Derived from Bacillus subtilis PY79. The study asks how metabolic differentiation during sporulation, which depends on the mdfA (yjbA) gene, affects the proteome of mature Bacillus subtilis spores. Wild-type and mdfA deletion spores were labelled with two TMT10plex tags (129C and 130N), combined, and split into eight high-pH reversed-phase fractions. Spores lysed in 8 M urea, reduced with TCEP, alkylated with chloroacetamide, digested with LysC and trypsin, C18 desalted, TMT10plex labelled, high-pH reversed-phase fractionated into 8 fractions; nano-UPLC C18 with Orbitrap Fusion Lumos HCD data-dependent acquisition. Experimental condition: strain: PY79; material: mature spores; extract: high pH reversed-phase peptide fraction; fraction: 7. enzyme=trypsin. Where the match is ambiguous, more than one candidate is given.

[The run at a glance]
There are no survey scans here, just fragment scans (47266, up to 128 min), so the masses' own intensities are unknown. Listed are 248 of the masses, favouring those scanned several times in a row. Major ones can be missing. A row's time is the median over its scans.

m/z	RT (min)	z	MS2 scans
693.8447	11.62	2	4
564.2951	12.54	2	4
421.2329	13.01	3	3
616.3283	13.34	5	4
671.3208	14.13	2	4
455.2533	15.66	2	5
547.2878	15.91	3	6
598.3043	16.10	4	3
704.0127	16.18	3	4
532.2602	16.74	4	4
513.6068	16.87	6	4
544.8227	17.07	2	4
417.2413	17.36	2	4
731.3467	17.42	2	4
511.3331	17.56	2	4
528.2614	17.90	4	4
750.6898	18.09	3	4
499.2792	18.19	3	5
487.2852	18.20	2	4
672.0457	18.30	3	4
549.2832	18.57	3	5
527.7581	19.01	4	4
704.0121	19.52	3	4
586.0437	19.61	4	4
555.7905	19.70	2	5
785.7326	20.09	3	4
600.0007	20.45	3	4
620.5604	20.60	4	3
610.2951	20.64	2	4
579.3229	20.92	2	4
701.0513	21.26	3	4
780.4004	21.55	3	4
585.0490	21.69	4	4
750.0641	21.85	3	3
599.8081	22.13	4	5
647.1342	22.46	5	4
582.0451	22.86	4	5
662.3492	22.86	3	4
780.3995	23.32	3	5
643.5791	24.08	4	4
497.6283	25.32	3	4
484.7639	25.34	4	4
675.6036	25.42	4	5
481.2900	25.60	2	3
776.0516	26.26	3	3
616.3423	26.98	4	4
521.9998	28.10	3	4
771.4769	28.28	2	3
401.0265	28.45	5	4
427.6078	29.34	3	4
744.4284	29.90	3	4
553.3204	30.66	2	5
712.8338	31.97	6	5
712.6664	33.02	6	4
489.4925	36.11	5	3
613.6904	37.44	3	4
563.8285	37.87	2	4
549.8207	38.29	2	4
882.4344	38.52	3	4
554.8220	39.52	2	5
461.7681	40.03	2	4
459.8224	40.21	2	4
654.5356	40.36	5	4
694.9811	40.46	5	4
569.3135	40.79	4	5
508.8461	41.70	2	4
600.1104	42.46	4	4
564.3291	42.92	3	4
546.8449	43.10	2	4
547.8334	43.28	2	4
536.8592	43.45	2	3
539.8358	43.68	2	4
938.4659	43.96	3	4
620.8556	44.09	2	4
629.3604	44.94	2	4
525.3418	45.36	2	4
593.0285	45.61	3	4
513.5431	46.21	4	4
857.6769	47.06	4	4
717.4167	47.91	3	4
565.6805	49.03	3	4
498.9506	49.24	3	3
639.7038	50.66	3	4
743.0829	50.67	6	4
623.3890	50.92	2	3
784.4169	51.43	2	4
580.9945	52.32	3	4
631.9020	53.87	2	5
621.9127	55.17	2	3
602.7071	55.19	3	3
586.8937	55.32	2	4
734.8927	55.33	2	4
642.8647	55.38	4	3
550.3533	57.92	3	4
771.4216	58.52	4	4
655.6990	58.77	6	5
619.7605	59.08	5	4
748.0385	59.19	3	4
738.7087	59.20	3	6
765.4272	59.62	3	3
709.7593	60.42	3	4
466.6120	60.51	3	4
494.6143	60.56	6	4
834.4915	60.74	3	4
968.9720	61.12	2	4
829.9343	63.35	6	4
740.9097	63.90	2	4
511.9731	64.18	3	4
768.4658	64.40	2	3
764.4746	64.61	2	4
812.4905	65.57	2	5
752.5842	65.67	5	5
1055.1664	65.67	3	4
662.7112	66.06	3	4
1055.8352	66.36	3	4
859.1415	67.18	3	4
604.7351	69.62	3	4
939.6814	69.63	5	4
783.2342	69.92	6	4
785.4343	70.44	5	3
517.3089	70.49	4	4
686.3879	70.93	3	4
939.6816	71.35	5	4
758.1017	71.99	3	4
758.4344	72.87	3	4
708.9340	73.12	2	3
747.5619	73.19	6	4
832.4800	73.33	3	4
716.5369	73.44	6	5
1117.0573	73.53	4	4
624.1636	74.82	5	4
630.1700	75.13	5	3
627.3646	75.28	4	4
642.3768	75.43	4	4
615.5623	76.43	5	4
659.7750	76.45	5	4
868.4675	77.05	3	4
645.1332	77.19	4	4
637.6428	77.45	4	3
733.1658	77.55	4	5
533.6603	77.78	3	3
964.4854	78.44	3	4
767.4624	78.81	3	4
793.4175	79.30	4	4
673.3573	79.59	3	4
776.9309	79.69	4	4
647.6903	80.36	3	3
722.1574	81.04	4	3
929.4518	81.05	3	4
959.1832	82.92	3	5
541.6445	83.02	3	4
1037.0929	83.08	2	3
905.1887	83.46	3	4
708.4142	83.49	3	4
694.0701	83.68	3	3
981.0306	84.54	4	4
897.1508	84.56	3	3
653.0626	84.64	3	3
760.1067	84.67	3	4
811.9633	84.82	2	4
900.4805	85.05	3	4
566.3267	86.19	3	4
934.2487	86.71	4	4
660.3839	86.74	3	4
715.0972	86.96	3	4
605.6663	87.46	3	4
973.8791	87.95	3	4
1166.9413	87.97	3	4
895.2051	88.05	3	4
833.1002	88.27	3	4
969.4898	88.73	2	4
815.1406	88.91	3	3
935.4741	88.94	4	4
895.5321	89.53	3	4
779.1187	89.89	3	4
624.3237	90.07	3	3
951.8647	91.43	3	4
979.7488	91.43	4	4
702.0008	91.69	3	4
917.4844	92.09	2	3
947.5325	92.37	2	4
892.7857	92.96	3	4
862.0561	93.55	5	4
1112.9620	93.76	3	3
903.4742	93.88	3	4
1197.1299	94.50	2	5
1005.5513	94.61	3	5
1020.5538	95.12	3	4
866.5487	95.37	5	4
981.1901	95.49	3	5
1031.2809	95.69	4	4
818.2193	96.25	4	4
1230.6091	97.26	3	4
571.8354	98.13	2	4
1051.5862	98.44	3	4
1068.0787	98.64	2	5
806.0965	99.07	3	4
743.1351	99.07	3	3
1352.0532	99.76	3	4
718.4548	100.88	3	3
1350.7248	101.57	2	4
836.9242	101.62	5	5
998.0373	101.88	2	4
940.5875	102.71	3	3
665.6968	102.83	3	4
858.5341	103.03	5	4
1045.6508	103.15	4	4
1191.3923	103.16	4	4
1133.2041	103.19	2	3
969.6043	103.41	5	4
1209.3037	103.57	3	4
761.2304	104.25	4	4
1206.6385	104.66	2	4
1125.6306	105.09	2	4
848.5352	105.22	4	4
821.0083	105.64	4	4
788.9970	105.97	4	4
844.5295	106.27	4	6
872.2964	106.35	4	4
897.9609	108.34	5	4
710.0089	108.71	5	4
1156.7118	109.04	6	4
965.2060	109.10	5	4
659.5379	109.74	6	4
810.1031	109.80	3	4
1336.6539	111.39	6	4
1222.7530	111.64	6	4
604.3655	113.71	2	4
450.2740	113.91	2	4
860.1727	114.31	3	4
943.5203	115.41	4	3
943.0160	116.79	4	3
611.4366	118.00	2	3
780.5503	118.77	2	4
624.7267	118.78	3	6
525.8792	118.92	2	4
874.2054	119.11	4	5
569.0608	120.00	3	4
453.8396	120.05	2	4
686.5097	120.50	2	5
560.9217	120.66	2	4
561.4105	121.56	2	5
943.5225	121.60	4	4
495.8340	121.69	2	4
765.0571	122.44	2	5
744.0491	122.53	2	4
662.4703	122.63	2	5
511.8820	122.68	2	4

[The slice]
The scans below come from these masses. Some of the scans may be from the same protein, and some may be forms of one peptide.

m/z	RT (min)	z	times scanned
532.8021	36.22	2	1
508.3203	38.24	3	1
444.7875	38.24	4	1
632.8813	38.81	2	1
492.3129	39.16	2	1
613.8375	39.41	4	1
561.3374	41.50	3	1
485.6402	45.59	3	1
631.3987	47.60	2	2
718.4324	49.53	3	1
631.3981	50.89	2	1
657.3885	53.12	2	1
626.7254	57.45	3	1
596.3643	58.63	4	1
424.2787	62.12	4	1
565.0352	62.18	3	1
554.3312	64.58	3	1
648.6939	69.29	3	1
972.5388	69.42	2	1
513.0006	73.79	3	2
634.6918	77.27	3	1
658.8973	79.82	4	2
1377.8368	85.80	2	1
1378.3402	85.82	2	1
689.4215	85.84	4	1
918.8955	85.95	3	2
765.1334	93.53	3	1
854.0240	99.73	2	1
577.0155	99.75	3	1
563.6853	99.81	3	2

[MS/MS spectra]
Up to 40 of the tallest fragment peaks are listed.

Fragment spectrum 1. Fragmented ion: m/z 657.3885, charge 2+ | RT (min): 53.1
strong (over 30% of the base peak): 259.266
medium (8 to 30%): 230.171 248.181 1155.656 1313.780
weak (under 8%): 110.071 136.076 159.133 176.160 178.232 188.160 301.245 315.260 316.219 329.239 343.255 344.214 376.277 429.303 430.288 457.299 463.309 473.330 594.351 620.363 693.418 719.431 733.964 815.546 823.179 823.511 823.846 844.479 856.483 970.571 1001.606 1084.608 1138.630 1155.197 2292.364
Likeliest peptide: [+229.1629]-NIYVMSK[+229.1629] via the M+1 peak (prob. 90%)
Interpreted peaks:
Imm-Y: 136.076
cleaved tag: 230.171
a1: 316.219
b1: 344.214
y1: 376.277
a2: 429.303
b2: 457.299
y2: 463.309
y3: 594.351
b3: 620.363
y4: 693.418
b4: 719.431
y5: 856.483

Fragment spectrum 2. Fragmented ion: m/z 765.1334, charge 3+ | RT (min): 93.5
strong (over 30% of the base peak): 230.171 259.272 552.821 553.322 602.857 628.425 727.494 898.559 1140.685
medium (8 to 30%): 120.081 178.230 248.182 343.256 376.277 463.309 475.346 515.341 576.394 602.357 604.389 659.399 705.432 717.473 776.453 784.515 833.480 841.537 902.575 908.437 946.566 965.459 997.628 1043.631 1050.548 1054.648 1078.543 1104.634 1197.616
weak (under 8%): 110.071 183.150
Likeliest peptide: [+229.1629]-TALLVGGGVGVPPLQELSK[+229.1629] (prob. 99%)
Interpreted peaks:
cleaved tag: 230.171
y1: 376.277
y2: 463.309
b3: 515.341
y3: 576.394
b4: 628.425
y4: 705.432
b5: 727.494
b6: 784.515
b7: 841.537
b8: 898.559
b9: 997.628
y7: 1043.631
b10: 1054.648
y8: 1140.685

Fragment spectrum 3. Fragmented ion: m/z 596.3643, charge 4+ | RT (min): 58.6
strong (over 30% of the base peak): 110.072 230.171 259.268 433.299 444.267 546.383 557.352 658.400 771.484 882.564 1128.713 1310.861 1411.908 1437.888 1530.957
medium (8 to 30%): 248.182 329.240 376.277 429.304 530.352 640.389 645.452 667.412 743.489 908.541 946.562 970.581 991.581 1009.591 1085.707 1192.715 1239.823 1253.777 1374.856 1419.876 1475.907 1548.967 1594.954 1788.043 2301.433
Likeliest peptide: [+229.1629]-VNITIHTAK[+229.1629]PGM[+15.9949]VIGK[+229.1629] (prob. 90%)
Interpreted peaks:
Imm-H: 110.072
cleaved tag: 230.171
b1: 329.240
y1: 376.277
y2: 433.299
internal TAK[+229.1629]: 530.352
y3: 546.383
b4-NH3: 640.389
y4: 645.452
internal HTAK[+229.1629]: 667.412
y7-CH4SO: 882.564
y7: 946.562
b7-NH3: 991.581
y8-CH4SO: 1239.823
y9-CH4SO: 1310.861
y9: 1374.856
y10-CH4SO: 1411.908
b9-NH3: 1419.876
y10: 1475.907
y11-CH4SO: 1548.967
y11-H2O: 1594.954

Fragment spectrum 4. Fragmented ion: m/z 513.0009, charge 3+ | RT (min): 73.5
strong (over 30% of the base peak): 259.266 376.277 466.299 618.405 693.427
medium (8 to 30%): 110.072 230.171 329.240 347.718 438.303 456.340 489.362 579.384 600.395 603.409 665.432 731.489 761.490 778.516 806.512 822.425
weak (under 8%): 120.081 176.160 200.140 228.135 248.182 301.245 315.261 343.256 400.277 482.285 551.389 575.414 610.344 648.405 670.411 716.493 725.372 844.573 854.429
Likeliest peptide: [+229.1629]-VHINILEIK[+229.1629] (prob. 99%)
Interpreted peaks:
Imm-H: 110.072
internal IN-CO: 200.140
internal IN: 228.135
cleaved tag: 230.171
a1: 301.245
b1: 329.240
y1: 376.277
a2: 438.303
b2: 466.299
y2: 489.362
a3: 551.389
b3: 579.384
y3-H2O: 600.395
y3: 618.405
a4: 665.432
b4: 693.427
y4: 731.489
a5: 778.516
b5: 806.512
y5: 844.573

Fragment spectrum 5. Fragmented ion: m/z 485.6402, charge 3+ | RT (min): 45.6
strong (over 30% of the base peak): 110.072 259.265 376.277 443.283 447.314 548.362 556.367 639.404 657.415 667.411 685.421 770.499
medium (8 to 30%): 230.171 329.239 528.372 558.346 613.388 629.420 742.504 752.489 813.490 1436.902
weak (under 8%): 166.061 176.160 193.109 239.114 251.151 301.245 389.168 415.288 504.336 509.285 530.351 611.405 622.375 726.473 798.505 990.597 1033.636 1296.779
Likeliest peptide: [+229.1629]-VNITIHTAK[+229.1629] (prob. 99%)
Interpreted peaks:
Imm-H: 110.072
cleaved tag: 230.171
internal HT: 239.114
internal IH: 251.151
a1: 301.245
b1: 329.239
y1: 376.277
a2: 415.288
b2: 443.283
y2: 447.314
a3: 528.372
y3-H2O: 530.351
y3: 548.362
b3: 556.367
a4: 629.420
b4-H2O: 639.404
b4: 657.415
y4-H2O: 667.411
y4: 685.421
a5: 742.504
b5-H2O: 752.489
b5: 770.499
y5: 798.505
b7-H2O: 990.597

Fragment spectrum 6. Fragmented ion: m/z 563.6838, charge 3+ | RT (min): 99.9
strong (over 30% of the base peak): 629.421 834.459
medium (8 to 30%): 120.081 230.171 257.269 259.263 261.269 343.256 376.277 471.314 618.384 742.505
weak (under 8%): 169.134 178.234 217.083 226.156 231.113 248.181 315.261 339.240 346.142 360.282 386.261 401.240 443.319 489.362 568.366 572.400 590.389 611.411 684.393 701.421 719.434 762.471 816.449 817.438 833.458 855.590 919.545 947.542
Likeliest peptide: [+229.1629]-LQFTDILGT[-18.0106]IK[+229.1629] (prob. 90%)
Interpreted peaks:
Imm-F: 120.081
internal TD: 217.083
cleaved tag: 230.171
a1: 315.261
b1: 343.256
y1: 376.277
a2: 443.319
b2: 471.314
y2: 489.362
y3: 572.400
a3: 590.389
y4-H2O: 611.411
b3: 618.384
y4: 629.421
b4-H2O: 701.421
b4: 719.434
y5: 742.505
b5-H2O: 816.449
b5-NH3: 817.438
b5: 834.459
y6: 855.590
a6: 919.545
b6: 947.542

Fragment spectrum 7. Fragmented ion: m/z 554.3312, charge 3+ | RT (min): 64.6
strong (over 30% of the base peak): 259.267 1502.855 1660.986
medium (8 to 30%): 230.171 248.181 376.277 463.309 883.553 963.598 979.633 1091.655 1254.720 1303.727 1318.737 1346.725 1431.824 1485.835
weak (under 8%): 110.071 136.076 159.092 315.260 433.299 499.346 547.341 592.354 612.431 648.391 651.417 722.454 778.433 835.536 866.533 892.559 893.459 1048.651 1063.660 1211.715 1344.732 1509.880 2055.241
Likeliest peptide: [+229.1629]-IGVIRDWESK[+229.1629] (prob. 99%)
Interpreted peaks:
Imm-W: 159.092
cleaved tag: 230.171
a1: 315.260
y1: 376.277
y2: 463.309
b3: 499.346
y3: 592.354
b4: 612.431
y4: 778.433
b6-NH3: 866.533
b6: 883.553
y5: 893.459
y9: 1318.737
prec: 1660.986

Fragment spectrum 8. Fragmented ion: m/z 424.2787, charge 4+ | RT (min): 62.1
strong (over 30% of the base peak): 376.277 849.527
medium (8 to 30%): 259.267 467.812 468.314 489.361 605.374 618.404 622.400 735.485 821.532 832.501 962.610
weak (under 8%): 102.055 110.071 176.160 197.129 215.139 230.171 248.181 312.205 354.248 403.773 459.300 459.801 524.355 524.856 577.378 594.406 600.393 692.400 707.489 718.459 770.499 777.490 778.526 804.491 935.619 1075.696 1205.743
Likeliest peptide: [+229.1629]-RVHINILEIK[+229.1629] via the M+1 peak (prob. 99%)
Interpreted peaks:
Imm-E: 102.055
Imm-H: 110.071
cleaved tag: 230.171
y1: 376.277
b2-NH3: 468.314
y2: 489.361
a3: 594.406
y3-H2O: 600.393
b3-NH3: 605.374
y3: 618.404
b3: 622.400
a4: 707.489
b4-NH3: 718.459
b4: 735.485
a5: 821.532
b5-NH3: 832.501
b5: 849.527
b6: 962.610
b7: 1075.696

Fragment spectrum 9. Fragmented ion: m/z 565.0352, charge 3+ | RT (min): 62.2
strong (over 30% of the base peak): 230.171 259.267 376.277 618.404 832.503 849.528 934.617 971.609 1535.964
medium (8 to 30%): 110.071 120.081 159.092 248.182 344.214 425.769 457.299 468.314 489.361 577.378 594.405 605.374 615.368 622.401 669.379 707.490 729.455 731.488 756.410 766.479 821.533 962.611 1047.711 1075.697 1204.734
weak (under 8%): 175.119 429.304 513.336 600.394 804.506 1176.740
Relative to scan 4, this peptide measures about 156.10 Da heavier. The peaks in common include that scan's y1, y2, y3 and y4. Moved by the same mass: that scan's b2 to 622.401 (b3 here), b4 to 849.528 (b5 here), b5 to 962.611 (b6 here).
Likeliest peptide: [+229.1629]-RVHINILEIK[+229.1629] (prob. 99%)
Interpreted peaks:
Imm-H: 110.071
cleaved tag: 230.171
y1: 376.277
b2-NH3: 468.314
y2: 489.361
a3: 594.405
y3-H2O: 600.394
b3-NH3: 605.374
y3: 618.404
b3: 622.401
y4: 731.488
a5: 821.533
b5-NH3: 832.503
b5: 849.528
a6: 934.617
b6: 962.611
b7: 1075.697
a8: 1176.740
b8: 1204.734

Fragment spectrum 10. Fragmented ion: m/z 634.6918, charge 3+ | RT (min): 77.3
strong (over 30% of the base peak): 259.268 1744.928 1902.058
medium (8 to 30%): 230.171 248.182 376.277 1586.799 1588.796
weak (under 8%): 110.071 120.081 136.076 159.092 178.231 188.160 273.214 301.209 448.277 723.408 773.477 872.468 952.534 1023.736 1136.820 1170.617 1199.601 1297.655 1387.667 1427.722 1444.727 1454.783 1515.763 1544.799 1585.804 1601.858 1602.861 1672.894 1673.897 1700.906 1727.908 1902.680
Likeliest peptide: [+229.1629]-AFFQLNPEQTVK[+229.1629] + a sodium ion in place of a proton (+21.982 Da) (site open) (prob. 40%); something else (prob. 60%)
Interpreted peaks:
Imm-F: 120.081
cleaved tag: 230.171
a1: 273.214
b1: 301.209
y1: 376.277
b2: 448.277
b4: 723.408
y6: 952.534
b10: 1427.722
y10: 1454.783
y11: 1601.858
prec: 1902.058

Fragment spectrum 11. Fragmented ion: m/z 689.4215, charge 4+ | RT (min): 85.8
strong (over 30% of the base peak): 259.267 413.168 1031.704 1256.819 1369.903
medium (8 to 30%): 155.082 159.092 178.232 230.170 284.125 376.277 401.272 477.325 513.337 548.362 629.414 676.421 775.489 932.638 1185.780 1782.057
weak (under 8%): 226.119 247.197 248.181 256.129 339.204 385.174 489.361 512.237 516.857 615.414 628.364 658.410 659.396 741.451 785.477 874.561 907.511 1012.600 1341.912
Likeliest peptide: [+229.1629]-K[+229.1629]VVFVPGALPGEEVVVQATK[+229.1629] (prob. 99%)
Interpreted peaks:
internal PG: 155.082
internal PGA: 226.119
cleaved tag: 230.170
internal PGE: 284.125
internal PGAL: 339.204
y1: 376.277
internal PGEE: 413.168
y2: 477.325
internal PGEEV: 512.237
y3: 548.362
y4-H2O: 658.410
y4-NH3: 659.396
y4: 676.421
y5: 775.489
y6: 874.561
b4: 932.638
b5: 1031.704
b7: 1185.780
b8: 1256.819
a9: 1341.912
b9: 1369.903
b13: 1782.057

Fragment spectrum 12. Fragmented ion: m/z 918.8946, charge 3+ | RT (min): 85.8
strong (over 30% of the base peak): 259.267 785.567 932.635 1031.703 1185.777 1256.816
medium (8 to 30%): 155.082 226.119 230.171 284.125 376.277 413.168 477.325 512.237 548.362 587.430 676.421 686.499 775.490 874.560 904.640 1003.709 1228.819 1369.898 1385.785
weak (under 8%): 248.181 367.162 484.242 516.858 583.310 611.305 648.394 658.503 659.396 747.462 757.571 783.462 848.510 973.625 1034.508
The same neutral mass as scan 11, at another charge and at about the same time. The peaks in common include that scan's b8, b9, y1, y2, y3, y4, y5 and y6.
Likeliest peptide: [+229.1629]-K[+229.1629]VVFVPGALPGEEVVVQATK[+229.1629] (prob. 99%)
Interpreted peaks:
internal PG: 155.082
internal PGA: 226.119
cleaved tag: 230.171
internal PGE: 284.125
y1: 376.277
internal PGEE: 413.168
y2: 477.325
internal PGEEV: 512.237
y3: 548.362
b1: 587.430
internal PGEEVV: 611.305
a2: 658.503
y4-NH3: 659.396
y4: 676.421
b2: 686.499
a3: 757.571
y5: 775.490
b3: 785.567
y6: 874.560
a4: 904.640
b4: 932.635
y7: 973.625
a5: 1003.709
b5: 1031.703
b7: 1185.777
a8: 1228.819
b8: 1256.816
b9: 1369.898
y11: 1385.785

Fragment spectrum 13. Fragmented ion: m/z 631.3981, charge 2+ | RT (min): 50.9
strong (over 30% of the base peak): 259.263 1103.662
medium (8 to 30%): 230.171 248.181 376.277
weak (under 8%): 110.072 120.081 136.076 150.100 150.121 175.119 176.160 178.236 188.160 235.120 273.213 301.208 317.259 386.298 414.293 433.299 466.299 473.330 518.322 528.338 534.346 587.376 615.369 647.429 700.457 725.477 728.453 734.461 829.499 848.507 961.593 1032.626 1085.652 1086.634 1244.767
Likeliest peptide: [+229.1629]-ALNSLTGK[+229.1629] (prob. 99%)
Interpreted peaks:
cleaved tag: 230.171
a1: 273.213
b1: 301.208
y1: 376.277
a2: 386.298
b2: 414.293
y2: 433.299
b3: 528.338
y3: 534.346
a4: 587.376
b4: 615.369
y4: 647.429
a5: 700.457
b5: 728.453
y5: 734.461
b6: 829.499
y6: 848.507
y7: 961.593

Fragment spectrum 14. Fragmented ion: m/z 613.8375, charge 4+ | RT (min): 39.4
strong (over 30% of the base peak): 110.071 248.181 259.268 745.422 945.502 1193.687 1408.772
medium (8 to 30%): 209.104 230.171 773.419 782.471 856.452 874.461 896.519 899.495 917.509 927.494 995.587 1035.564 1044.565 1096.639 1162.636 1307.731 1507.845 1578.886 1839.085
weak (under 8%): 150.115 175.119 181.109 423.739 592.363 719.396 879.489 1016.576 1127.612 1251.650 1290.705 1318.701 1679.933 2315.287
Likeliest peptide: [+229.1629]-HATSFTAVTNPTVNSYK[+229.1629]R (prob. 99%)
Interpreted peaks:
Imm-H: 110.071
y1: 175.119
cleaved tag: 230.171
y11-H2O²⁺: 745.422
b5: 773.419
y4: 782.471
b6-H2O: 856.452
b6: 874.461
y5-NH3: 879.489
y5: 896.519
a7: 917.509
b7-H2O: 927.494
b7: 945.502
y6: 995.587
a8: 1016.576
b8: 1044.565
y7: 1096.639
b9-H2O: 1127.612
y8: 1193.687
y9-NH3: 1290.705
y9: 1307.731
y10: 1408.772
y11: 1507.845
y12: 1578.886
y13: 1679.933

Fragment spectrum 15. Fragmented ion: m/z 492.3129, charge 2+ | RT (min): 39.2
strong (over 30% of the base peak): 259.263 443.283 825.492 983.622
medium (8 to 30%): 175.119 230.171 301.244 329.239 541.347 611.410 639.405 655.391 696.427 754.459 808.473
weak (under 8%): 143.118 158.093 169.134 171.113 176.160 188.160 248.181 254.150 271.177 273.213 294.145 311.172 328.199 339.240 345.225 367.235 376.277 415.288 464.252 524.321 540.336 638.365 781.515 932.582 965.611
Likeliest peptide: [+229.1629]-VNPVGLR (prob. 99%)
Interpreted peaks:
y1-NH3: 158.093
y1: 175.119
cleaved tag: 230.171
internal PVG: 254.150
y5²⁺: 271.177
a1: 301.244
internal NPV: 311.172
y6²⁺: 328.199
b1: 329.239
y3: 345.225
internal PVGL: 367.235
a2: 415.288
b2: 443.283
y5-NH3: 524.321
b3: 540.336
y5: 541.347
a4: 611.410
y6-NH3: 638.365
b4: 639.405
y6: 655.391
b5: 696.427
prec: 983.622

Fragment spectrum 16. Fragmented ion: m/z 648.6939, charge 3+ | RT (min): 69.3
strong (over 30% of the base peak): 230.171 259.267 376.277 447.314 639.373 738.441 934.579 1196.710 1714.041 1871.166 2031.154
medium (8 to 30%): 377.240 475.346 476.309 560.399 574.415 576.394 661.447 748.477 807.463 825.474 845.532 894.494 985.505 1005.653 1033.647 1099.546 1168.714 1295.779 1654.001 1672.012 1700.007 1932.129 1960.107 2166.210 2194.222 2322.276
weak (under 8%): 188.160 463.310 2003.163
Likeliest peptide: [+229.1629]-FVYVSC[+57.0215]NPSTLAK[+229.1629] (prob. 99%)
Interpreted peaks:
cleaved tag: 230.171
y1: 376.277
b1: 377.240
y2: 447.314
b2: 476.309
y3: 560.399
b3: 639.373
y4: 661.447
b4: 738.441
y5: 748.477
b5-H2O: 807.463
b5: 825.474
y6: 845.532
b6: 985.505
b7: 1099.546

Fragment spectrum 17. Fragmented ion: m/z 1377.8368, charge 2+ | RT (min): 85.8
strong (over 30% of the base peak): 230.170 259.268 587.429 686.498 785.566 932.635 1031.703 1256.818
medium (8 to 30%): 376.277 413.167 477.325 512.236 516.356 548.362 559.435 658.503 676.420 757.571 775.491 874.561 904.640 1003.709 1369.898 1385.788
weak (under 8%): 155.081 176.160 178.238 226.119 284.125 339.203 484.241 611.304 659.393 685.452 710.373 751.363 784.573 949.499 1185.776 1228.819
The same neutral mass as scan 11, in a different charge state and at about the same time. Shared peaks include that scan's b8, b9, y1, y2, y3, y4, y5 and y6.
Likeliest peptide: [+229.1629]-K[+229.1629]VVFVPGALPGEEVVVQATK[+229.1629] (prob. 99%)
Interpreted peaks:
internal PG: 155.081
internal PGA: 226.119
cleaved tag: 230.170
internal PGE: 284.125
internal PGAL: 339.203
y1: 376.277
internal PGEE: 413.167
y2: 477.325
internal PGEEV: 512.236
y3: 548.362
a1: 559.435
b1: 587.429
internal PGEEVV: 611.304
a2: 658.503
y4-NH3: 659.393
y4: 676.420
b2: 686.498
a3: 757.571
y5: 775.491
b3: 785.566
y6: 874.561
a4: 904.640
b4: 932.635
a5: 1003.709
b5: 1031.703
b7: 1185.776
a8: 1228.819
b8: 1256.818
b9: 1369.898
y11: 1385.788

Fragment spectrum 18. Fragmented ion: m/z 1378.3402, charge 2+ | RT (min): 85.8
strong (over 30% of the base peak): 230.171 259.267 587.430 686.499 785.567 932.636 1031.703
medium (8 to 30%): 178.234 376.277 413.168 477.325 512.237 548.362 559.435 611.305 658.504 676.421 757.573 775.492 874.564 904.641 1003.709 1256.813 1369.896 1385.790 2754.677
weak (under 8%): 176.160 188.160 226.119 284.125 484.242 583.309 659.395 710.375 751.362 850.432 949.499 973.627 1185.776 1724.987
Likeliest peptide: [+229.1629]-K[+229.1629]VVFVPGALPGEEVVVQATK[+229.1629] via the M+1 peak (prob. 99%)
Interpreted peaks:
internal PGA: 226.119
cleaved tag: 230.171
internal PGE: 284.125
y1: 376.277
internal PGEE: 413.168
y2: 477.325
internal PGEEV: 512.237
y3: 548.362
a1: 559.435
b1: 587.430
internal PGEEVV: 611.305
a2: 658.504
y4-NH3: 659.395
y4: 676.421
b2: 686.499
a3: 757.573
y5: 775.492
b3: 785.567
y6: 874.564
a4: 904.641
b4: 932.636
y7: 973.627
a5: 1003.709
b5: 1031.703
b7: 1185.776
b8: 1256.813
b9: 1369.896
y11: 1385.790
prec: 2754.677

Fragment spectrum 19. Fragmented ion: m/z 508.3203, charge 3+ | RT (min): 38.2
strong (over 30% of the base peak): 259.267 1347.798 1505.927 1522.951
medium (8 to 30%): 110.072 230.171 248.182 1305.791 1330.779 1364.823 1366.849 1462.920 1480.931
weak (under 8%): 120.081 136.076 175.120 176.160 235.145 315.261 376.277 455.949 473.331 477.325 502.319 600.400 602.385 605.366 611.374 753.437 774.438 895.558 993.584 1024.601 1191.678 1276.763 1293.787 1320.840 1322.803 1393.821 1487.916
Likeliest peptide: [+229.1629]-IREYISK[+229.1629]R (prob. 90%)
Interpreted peaks:
Imm-Y: 136.076
y1: 175.120
cleaved tag: 230.171
a1: 315.261
prec-H2O³⁺: 502.319
a3: 600.400
y3-NH3: 602.385
b3-NH3: 611.374
b4-NH3: 774.438
y5: 895.558
y6: 1024.601
prec: 1522.951

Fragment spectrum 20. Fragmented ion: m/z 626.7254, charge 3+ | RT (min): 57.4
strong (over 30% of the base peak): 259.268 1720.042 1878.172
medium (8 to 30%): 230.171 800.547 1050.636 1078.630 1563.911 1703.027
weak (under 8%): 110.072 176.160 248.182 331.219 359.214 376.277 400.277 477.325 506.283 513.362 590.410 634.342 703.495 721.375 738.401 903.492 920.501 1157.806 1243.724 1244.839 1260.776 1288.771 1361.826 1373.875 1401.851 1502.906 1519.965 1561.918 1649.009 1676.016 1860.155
Likeliest peptide: [+229.1629]-EFQSK[+229.1629]PLLTK[+229.1629] (prob. 99%)
Interpreted peaks:
cleaved tag: 230.171
a1: 331.219
b1: 359.214
y1: 376.277
y2: 477.325
b2: 506.283
y3: 590.410
b3: 634.342
y4: 703.495
b4: 721.375
y5: 800.547
a5: 1050.636
b5: 1078.630
y6: 1157.806
y7: 1244.839
a7: 1260.776
b7: 1288.771
b8: 1401.851
b9: 1502.906
y9: 1519.965
prec: 1878.172

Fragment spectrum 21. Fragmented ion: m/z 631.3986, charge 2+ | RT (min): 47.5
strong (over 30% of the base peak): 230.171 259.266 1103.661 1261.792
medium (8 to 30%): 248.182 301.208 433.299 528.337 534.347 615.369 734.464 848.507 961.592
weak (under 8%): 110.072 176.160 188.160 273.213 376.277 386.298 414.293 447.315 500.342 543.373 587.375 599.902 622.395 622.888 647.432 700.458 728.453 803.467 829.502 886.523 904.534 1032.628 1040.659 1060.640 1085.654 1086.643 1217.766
Same precursor as scan 13, but 3 min earlier. Shared peaks include that scan's b6, y1, y2, y3, y4, y5, y6 and y7.
Likeliest peptide: [+229.1629]-ALNSLTGK[+229.1629] (prob. 99%)
Interpreted peaks:
cleaved tag: 230.171
a1: 273.213
b1: 301.208
y1: 376.277
a2: 386.298
b2: 414.293
y2: 433.299
a3: 500.342
b3: 528.337
y3: 534.347
a4: 587.375
b4: 615.369
prec-H2O²⁺: 622.395
prec-NH3²⁺: 622.888
y4: 647.432
a5: 700.458
b5: 728.453
y5: 734.464
b6: 829.502
y6: 848.507
b7: 886.523
y7: 961.592
prec: 1261.792

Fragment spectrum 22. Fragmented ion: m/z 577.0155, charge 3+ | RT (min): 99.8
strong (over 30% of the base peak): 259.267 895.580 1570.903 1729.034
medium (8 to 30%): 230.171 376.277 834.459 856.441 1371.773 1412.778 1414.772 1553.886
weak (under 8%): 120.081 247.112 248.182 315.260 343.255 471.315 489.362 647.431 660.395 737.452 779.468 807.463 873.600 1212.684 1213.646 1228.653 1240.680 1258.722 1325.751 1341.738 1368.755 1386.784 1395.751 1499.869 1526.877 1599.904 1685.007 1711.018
Likeliest peptide: [+229.1629]-LQFTDILGTIK[+229.1629] + a sodium ion in place of a proton (+21.982 Da) (site open) (prob. 40%); something else (prob. 60%)
Interpreted peaks:
Imm-F: 120.081
cleaved tag: 230.171
a1: 315.260
b1: 343.255
y1: 376.277
b2: 471.315
y2: 489.362
y4: 647.431
b5: 856.441
y6: 873.600
a9: 1212.684
b9: 1240.680
y9: 1258.722
y10: 1386.784
prec: 1729.034

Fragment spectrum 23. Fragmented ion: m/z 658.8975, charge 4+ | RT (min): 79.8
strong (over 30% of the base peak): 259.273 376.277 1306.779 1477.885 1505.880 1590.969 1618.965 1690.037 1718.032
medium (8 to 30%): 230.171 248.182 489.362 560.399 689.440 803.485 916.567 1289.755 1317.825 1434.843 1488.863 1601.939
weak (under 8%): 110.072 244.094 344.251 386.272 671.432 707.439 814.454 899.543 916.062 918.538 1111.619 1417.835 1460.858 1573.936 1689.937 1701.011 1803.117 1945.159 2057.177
Likeliest peptide: not identified

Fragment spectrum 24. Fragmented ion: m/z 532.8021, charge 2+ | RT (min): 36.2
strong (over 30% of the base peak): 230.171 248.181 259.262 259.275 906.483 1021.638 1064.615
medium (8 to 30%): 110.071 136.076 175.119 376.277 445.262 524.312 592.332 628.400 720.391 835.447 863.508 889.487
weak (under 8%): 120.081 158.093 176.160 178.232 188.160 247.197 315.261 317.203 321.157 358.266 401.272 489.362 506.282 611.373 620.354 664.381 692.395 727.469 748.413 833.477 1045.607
Likeliest peptide: [+229.1629]-SQFQIGR (prob. 90%)
Interpreted peaks:
Imm-F: 120.081
y1-NH3: 158.093
y1: 175.119
cleaved tag: 230.171
b1: 317.203
b2: 445.262
b3: 592.332
y5: 620.354
a4: 692.395
b4: 720.391
y6: 748.413
b5: 833.477
prec: 1064.615

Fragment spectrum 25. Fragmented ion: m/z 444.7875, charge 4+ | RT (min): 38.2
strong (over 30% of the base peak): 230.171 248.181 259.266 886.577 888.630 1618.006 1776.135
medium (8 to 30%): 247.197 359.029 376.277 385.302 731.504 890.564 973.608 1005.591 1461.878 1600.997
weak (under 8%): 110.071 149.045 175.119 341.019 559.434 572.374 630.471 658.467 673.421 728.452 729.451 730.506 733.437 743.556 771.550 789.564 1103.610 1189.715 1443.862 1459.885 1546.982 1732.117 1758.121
Likeliest peptide: [+229.1629]-K[+229.1629]ALN[+0.9840]SLTGK[+229.1629]R (prob. 99%)
Interpreted peaks:
y1: 175.119
cleaved tag: 230.171
a1: 559.434
y3-NH3: 572.374
a2: 630.471
b2: 658.467
y4-NH3: 673.421
a3: 743.556
b3: 771.550
b4: 886.577
y6: 890.564
b5: 973.608
y7: 1005.591
y9: 1189.715
prec: 1776.135

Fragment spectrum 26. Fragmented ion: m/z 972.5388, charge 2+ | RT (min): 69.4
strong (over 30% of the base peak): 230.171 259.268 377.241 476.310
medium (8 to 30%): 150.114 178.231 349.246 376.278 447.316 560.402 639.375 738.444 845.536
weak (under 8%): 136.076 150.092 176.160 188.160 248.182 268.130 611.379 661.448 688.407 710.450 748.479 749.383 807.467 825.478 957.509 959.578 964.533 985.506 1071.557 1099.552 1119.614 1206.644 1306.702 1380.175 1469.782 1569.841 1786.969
The same neutral mass as scan 16, in a different charge state and at about the same time. The peaks in common include scan 16's b6, b7, y1, y2, y3, y4, y5 and y6.
Likeliest peptide: [+229.1629]-FVYVSC[+57.0215]NPSTLAK[+229.1629] (prob. 99%)
Interpreted peaks:
Imm-Y: 136.076
cleaved tag: 230.171
a1: 349.246
y1: 376.278
b1: 377.241
y2: 447.316
b2: 476.310
y3: 560.402
a3: 611.379
b3: 639.375
y4: 661.448
a4: 710.450
b4: 738.444
y5: 748.479
b5-H2O: 807.467
b5: 825.478
y6: 845.536
a6: 957.509
y7: 959.578
b6: 985.506
a7: 1071.557
b7: 1099.552
y8: 1119.614
y9: 1206.644

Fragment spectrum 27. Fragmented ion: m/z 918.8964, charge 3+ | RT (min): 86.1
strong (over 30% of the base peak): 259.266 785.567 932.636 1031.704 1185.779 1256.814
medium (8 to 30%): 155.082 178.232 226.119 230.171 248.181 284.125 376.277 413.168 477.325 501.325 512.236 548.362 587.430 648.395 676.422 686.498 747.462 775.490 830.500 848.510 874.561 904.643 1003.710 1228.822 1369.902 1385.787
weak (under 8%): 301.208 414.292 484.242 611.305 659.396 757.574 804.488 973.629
The same precursor as scan 12 and at about the same time. Recurring here: that scan's y1, y2, y3, y4, y5, y6, y7 and y11.
Likeliest peptide: [+229.1629]-K[+229.1629]VVFVPGALPGEEVVVQATK[+229.1629] (prob. 99%)
Interpreted peaks:
internal PG: 155.082
internal PGA: 226.119
cleaved tag: 230.171
internal PGE: 284.125
y1: 376.277
internal PGEE: 413.168
y2: 477.325
internal PGEEV: 512.236
y3: 548.362
b1: 587.430
internal PGEEVV: 611.305
y4-NH3: 659.396
y4: 676.422
b2: 686.498
a3: 757.574
y5: 775.490
b3: 785.567
y6: 874.561
a4: 904.643
b4: 932.636
y7: 973.629
a5: 1003.710
b5: 1031.704
b7: 1185.779
a8: 1228.822
b8: 1256.814
b9: 1369.902
y11: 1385.787

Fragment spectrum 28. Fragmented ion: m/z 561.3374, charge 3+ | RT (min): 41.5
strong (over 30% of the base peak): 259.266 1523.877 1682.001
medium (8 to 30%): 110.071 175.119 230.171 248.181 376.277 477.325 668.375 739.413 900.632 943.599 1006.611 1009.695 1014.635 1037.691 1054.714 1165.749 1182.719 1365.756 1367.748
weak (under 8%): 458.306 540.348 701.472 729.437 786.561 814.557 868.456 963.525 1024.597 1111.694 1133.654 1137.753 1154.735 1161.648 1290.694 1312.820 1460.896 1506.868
Likeliest peptide: [+229.1629]-NK[+229.1629]LEAPAPIDR (prob. 99%)
Interpreted peaks:
y1: 175.119
cleaved tag: 230.171
y6: 668.375
b2: 701.472
y7: 739.413
a3: 786.561
b3: 814.557
y8: 868.456
b4: 943.599
y9-H2O: 963.525
b5: 1014.635
b6: 1111.694
a7: 1154.735
b7: 1182.719
prec: 1682.001
Looks chimeric with: [+229.1629]-K[+229.1629]ILSHQFVESHTK[+229.1629], 4+, precursor 561.09. Ions: y1 376.277, y2 477.325, b4 900.632, b5 1037.691, b6 1165.749, b7 1312.820

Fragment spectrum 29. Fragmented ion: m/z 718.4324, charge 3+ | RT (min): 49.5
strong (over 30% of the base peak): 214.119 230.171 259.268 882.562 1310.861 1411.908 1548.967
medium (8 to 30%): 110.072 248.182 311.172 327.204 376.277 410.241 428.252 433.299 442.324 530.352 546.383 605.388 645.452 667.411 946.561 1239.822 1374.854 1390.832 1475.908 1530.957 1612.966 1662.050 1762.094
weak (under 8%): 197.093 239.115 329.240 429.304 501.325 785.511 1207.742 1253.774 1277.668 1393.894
Compared with scan 3, this peptide measures about 229.15 Da lighter. Recurring here: that scan's y1, y2, y3, y4, y7, y9 and y10.
Likeliest peptide: VNITIHTAK[+229.1629]PGM[+15.9949]VIGK[+229.1629] (prob. 75%); VNITIHTAK[+229.1629]P[+15.9949]GMVIGK[+229.1629] (prob. 25%)
The site of the modification is ambiguous.
Interpreted peaks for the leading candidate:
Imm-H: 110.072
b2-NH3: 197.093
b2: 214.119
cleaved tag: 230.171
b3: 327.204
y1: 376.277
b4-H2O: 410.241
b4: 428.252
y2: 433.299
internal TAK[+229.1629]: 530.352
y3: 546.383
y4: 645.452
internal HTAK[+229.1629]: 667.411
y6-CH4SO: 785.511
y7-CH4SO: 882.562
y7: 946.561
b9: 1207.742
y8-CH4SO: 1239.822
y9-CH4SO: 1310.861
y9: 1374.854
y10-CH4SO: 1411.908
y10: 1475.908
y11-CH4SO: 1548.967
y11: 1612.966
y12-CH4SO: 1662.050

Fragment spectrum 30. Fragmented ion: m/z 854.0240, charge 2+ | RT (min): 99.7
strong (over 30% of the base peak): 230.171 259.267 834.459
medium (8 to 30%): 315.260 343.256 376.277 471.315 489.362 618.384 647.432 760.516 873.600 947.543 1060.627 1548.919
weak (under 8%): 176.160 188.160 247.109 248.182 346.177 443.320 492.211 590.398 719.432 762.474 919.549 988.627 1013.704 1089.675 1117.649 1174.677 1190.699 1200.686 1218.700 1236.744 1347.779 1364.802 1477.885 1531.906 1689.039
Relative to scan 6, this peptide measures about 18.00 Da heavier. Shared peaks include that scan's b1, b2, b3, b4, b5, b6, y1 and y2. Shifted by that mass: scan 6's y4 to 647.432, y5 to 760.516, y6 to 873.600.
Likeliest peptide: [+229.1629]-LQFTDILGTIK[+229.1629] (prob. 99%)
Interpreted peaks:
cleaved tag: 230.171
a1: 315.260
b1: 343.256
y1: 376.277
a2: 443.320
b2: 471.315
y2: 489.362
internal QFTD: 492.211
b3: 618.384
y4: 647.432
b4: 719.432
y5: 760.516
b5: 834.459
y6: 873.600
a6: 919.549
b6: 947.543
y7: 988.627
b7: 1060.627
y8: 1089.675
b8: 1117.649
a9: 1190.699
b9-H2O: 1200.686
b9: 1218.700
y9: 1236.744
y10-NH3: 1347.779
y10: 1364.802

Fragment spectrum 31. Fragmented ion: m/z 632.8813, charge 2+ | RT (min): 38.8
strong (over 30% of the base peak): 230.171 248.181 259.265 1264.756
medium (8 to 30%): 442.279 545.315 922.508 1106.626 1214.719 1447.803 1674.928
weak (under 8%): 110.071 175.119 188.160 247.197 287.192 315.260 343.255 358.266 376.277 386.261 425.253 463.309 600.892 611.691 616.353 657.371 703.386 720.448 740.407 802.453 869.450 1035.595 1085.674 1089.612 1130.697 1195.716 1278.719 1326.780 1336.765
Likeliest peptide: [+229.1629]-LSDASVSK[+229.1629] (prob. 90%)
Interpreted peaks:
cleaved tag: 230.171
a1: 315.260
b1: 343.255
y1-H2O: 358.266
y1: 376.277
y2: 463.309
b3: 545.315
b4: 616.353
b5: 703.386
y5: 720.448
b6: 802.453
y7: 922.508
prec: 1264.756

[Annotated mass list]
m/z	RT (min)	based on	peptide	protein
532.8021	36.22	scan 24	[+229.1629]-SQFQIGR	yfjO
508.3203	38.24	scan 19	[+229.1629]-IREYISK[+229.1629]R	rpsC
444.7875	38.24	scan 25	[+229.1629]-K[+229.1629]ALN[+0.9840]SLTGK[+229.1629]R	rpsC
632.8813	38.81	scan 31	[+229.1629]-LSDASVSK[+229.1629]	rpsC
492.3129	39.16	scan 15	[+229.1629]-VNPVGLR	rpsC
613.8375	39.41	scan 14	[+229.1629]-HATSFTAVTNPTVNSYK[+229.1629]R	glnA
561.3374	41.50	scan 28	[+229.1629]-NK[+229.1629]LEAPAPIDR	glnA
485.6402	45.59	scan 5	[+229.1629]-VNITIHTAK[+229.1629]	rpsC
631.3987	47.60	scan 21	[+229.1629]-ALNSLTGK[+229.1629]	rpsC
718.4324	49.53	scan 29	VNITIHTAK[+229.1629]PGM[+15.9949]VIGK[+229.1629] (site uncertain)	rpsC
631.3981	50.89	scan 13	[+229.1629]-ALNSLTGK[+229.1629]	rpsC
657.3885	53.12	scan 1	[+229.1629]-NIYVMSK[+229.1629] via the M+1 peak	glnA
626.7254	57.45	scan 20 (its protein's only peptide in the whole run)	[+229.1629]-EFQSK[+229.1629]PLLTK[+229.1629]	gerE (rests on one peptide)
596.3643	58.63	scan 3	[+229.1629]-VNITIHTAK[+229.1629]PGM[+15.9949]VIGK[+229.1629]	rpsC
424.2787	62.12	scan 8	[+229.1629]-RVHINILEIK[+229.1629] via the M+1 peak	rpsC
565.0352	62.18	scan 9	[+229.1629]-RVHINILEIK[+229.1629]	rpsC
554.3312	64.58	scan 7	[+229.1629]-IGVIRDWESK[+229.1629]	rpsC
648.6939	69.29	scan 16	[+229.1629]-FVYVSC[+57.0215]NPSTLAK[+229.1629]	yfjO
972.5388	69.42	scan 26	[+229.1629]-FVYVSC[+57.0215]NPSTLAK[+229.1629]	yfjO
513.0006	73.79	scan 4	[+229.1629]-VHINILEIK[+229.1629]	rpsC
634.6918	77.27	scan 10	[+229.1629]-AFFQLNPEQTVK[+229.1629] and a sodium ion in place of a proton (+21.982 Da), position not fixed by the fragments (only a guess)	yfjO, if the peptide is right
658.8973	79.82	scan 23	unlabelled	-
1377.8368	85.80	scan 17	[+229.1629]-K[+229.1629]VVFVPGALPGEEVVVQATK[+229.1629]	yfjO
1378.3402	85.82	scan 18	[+229.1629]-K[+229.1629]VVFVPGALPGEEVVVQATK[+229.1629] via the M+1 peak	yfjO
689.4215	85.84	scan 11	[+229.1629]-K[+229.1629]VVFVPGALPGEEVVVQATK[+229.1629]	yfjO
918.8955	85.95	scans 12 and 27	[+229.1629]-K[+229.1629]VVFVPGALPGEEVVVQATK[+229.1629]	yfjO
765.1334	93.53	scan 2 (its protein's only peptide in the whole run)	[+229.1629]-TALLVGGGVGVPPLQELSK[+229.1629]	pyrK (rests on one peptide)
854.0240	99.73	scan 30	[+229.1629]-LQFTDILGTIK[+229.1629]	glnA
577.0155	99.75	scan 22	[+229.1629]-LQFTDILGTIK[+229.1629] and a sodium ion in place of a proton (+21.982 Da), position not fixed by the fragments (only a guess)	glnA, if the peptide is right
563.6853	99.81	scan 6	[+229.1629]-LQFTDILGT[-18.0106]IK[+229.1629]	glnA

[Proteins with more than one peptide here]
- Scans 1, 6, 14, 28 and 30: 4 peptides of Glutamine synthetase (glnA, P12425). These scans cover residues 23-33, 281-298 and 360-377 of its 444 residues. Scan 22 may belong here too.
- Scans 3, 4, 5, 7, 8, 9, 13, 15, 19, 21, 25, 29 and 31: 10 peptides of Small ribosomal subunit protein uS3 (rpsC, P21465). These scans cover residues 5-21, 38-53, 63-78 and 88-106 of its 218 residues.
- Scans 11, 12, 16, 17, 18, 24, 26 and 27: 3 peptides of Uncharacterized RNA methyltransferase YfjO (yfjO, O31545). These scans cover residues 38-57, 142-148 and 416-428 of its 466 residues. Scan 10 may belong here too.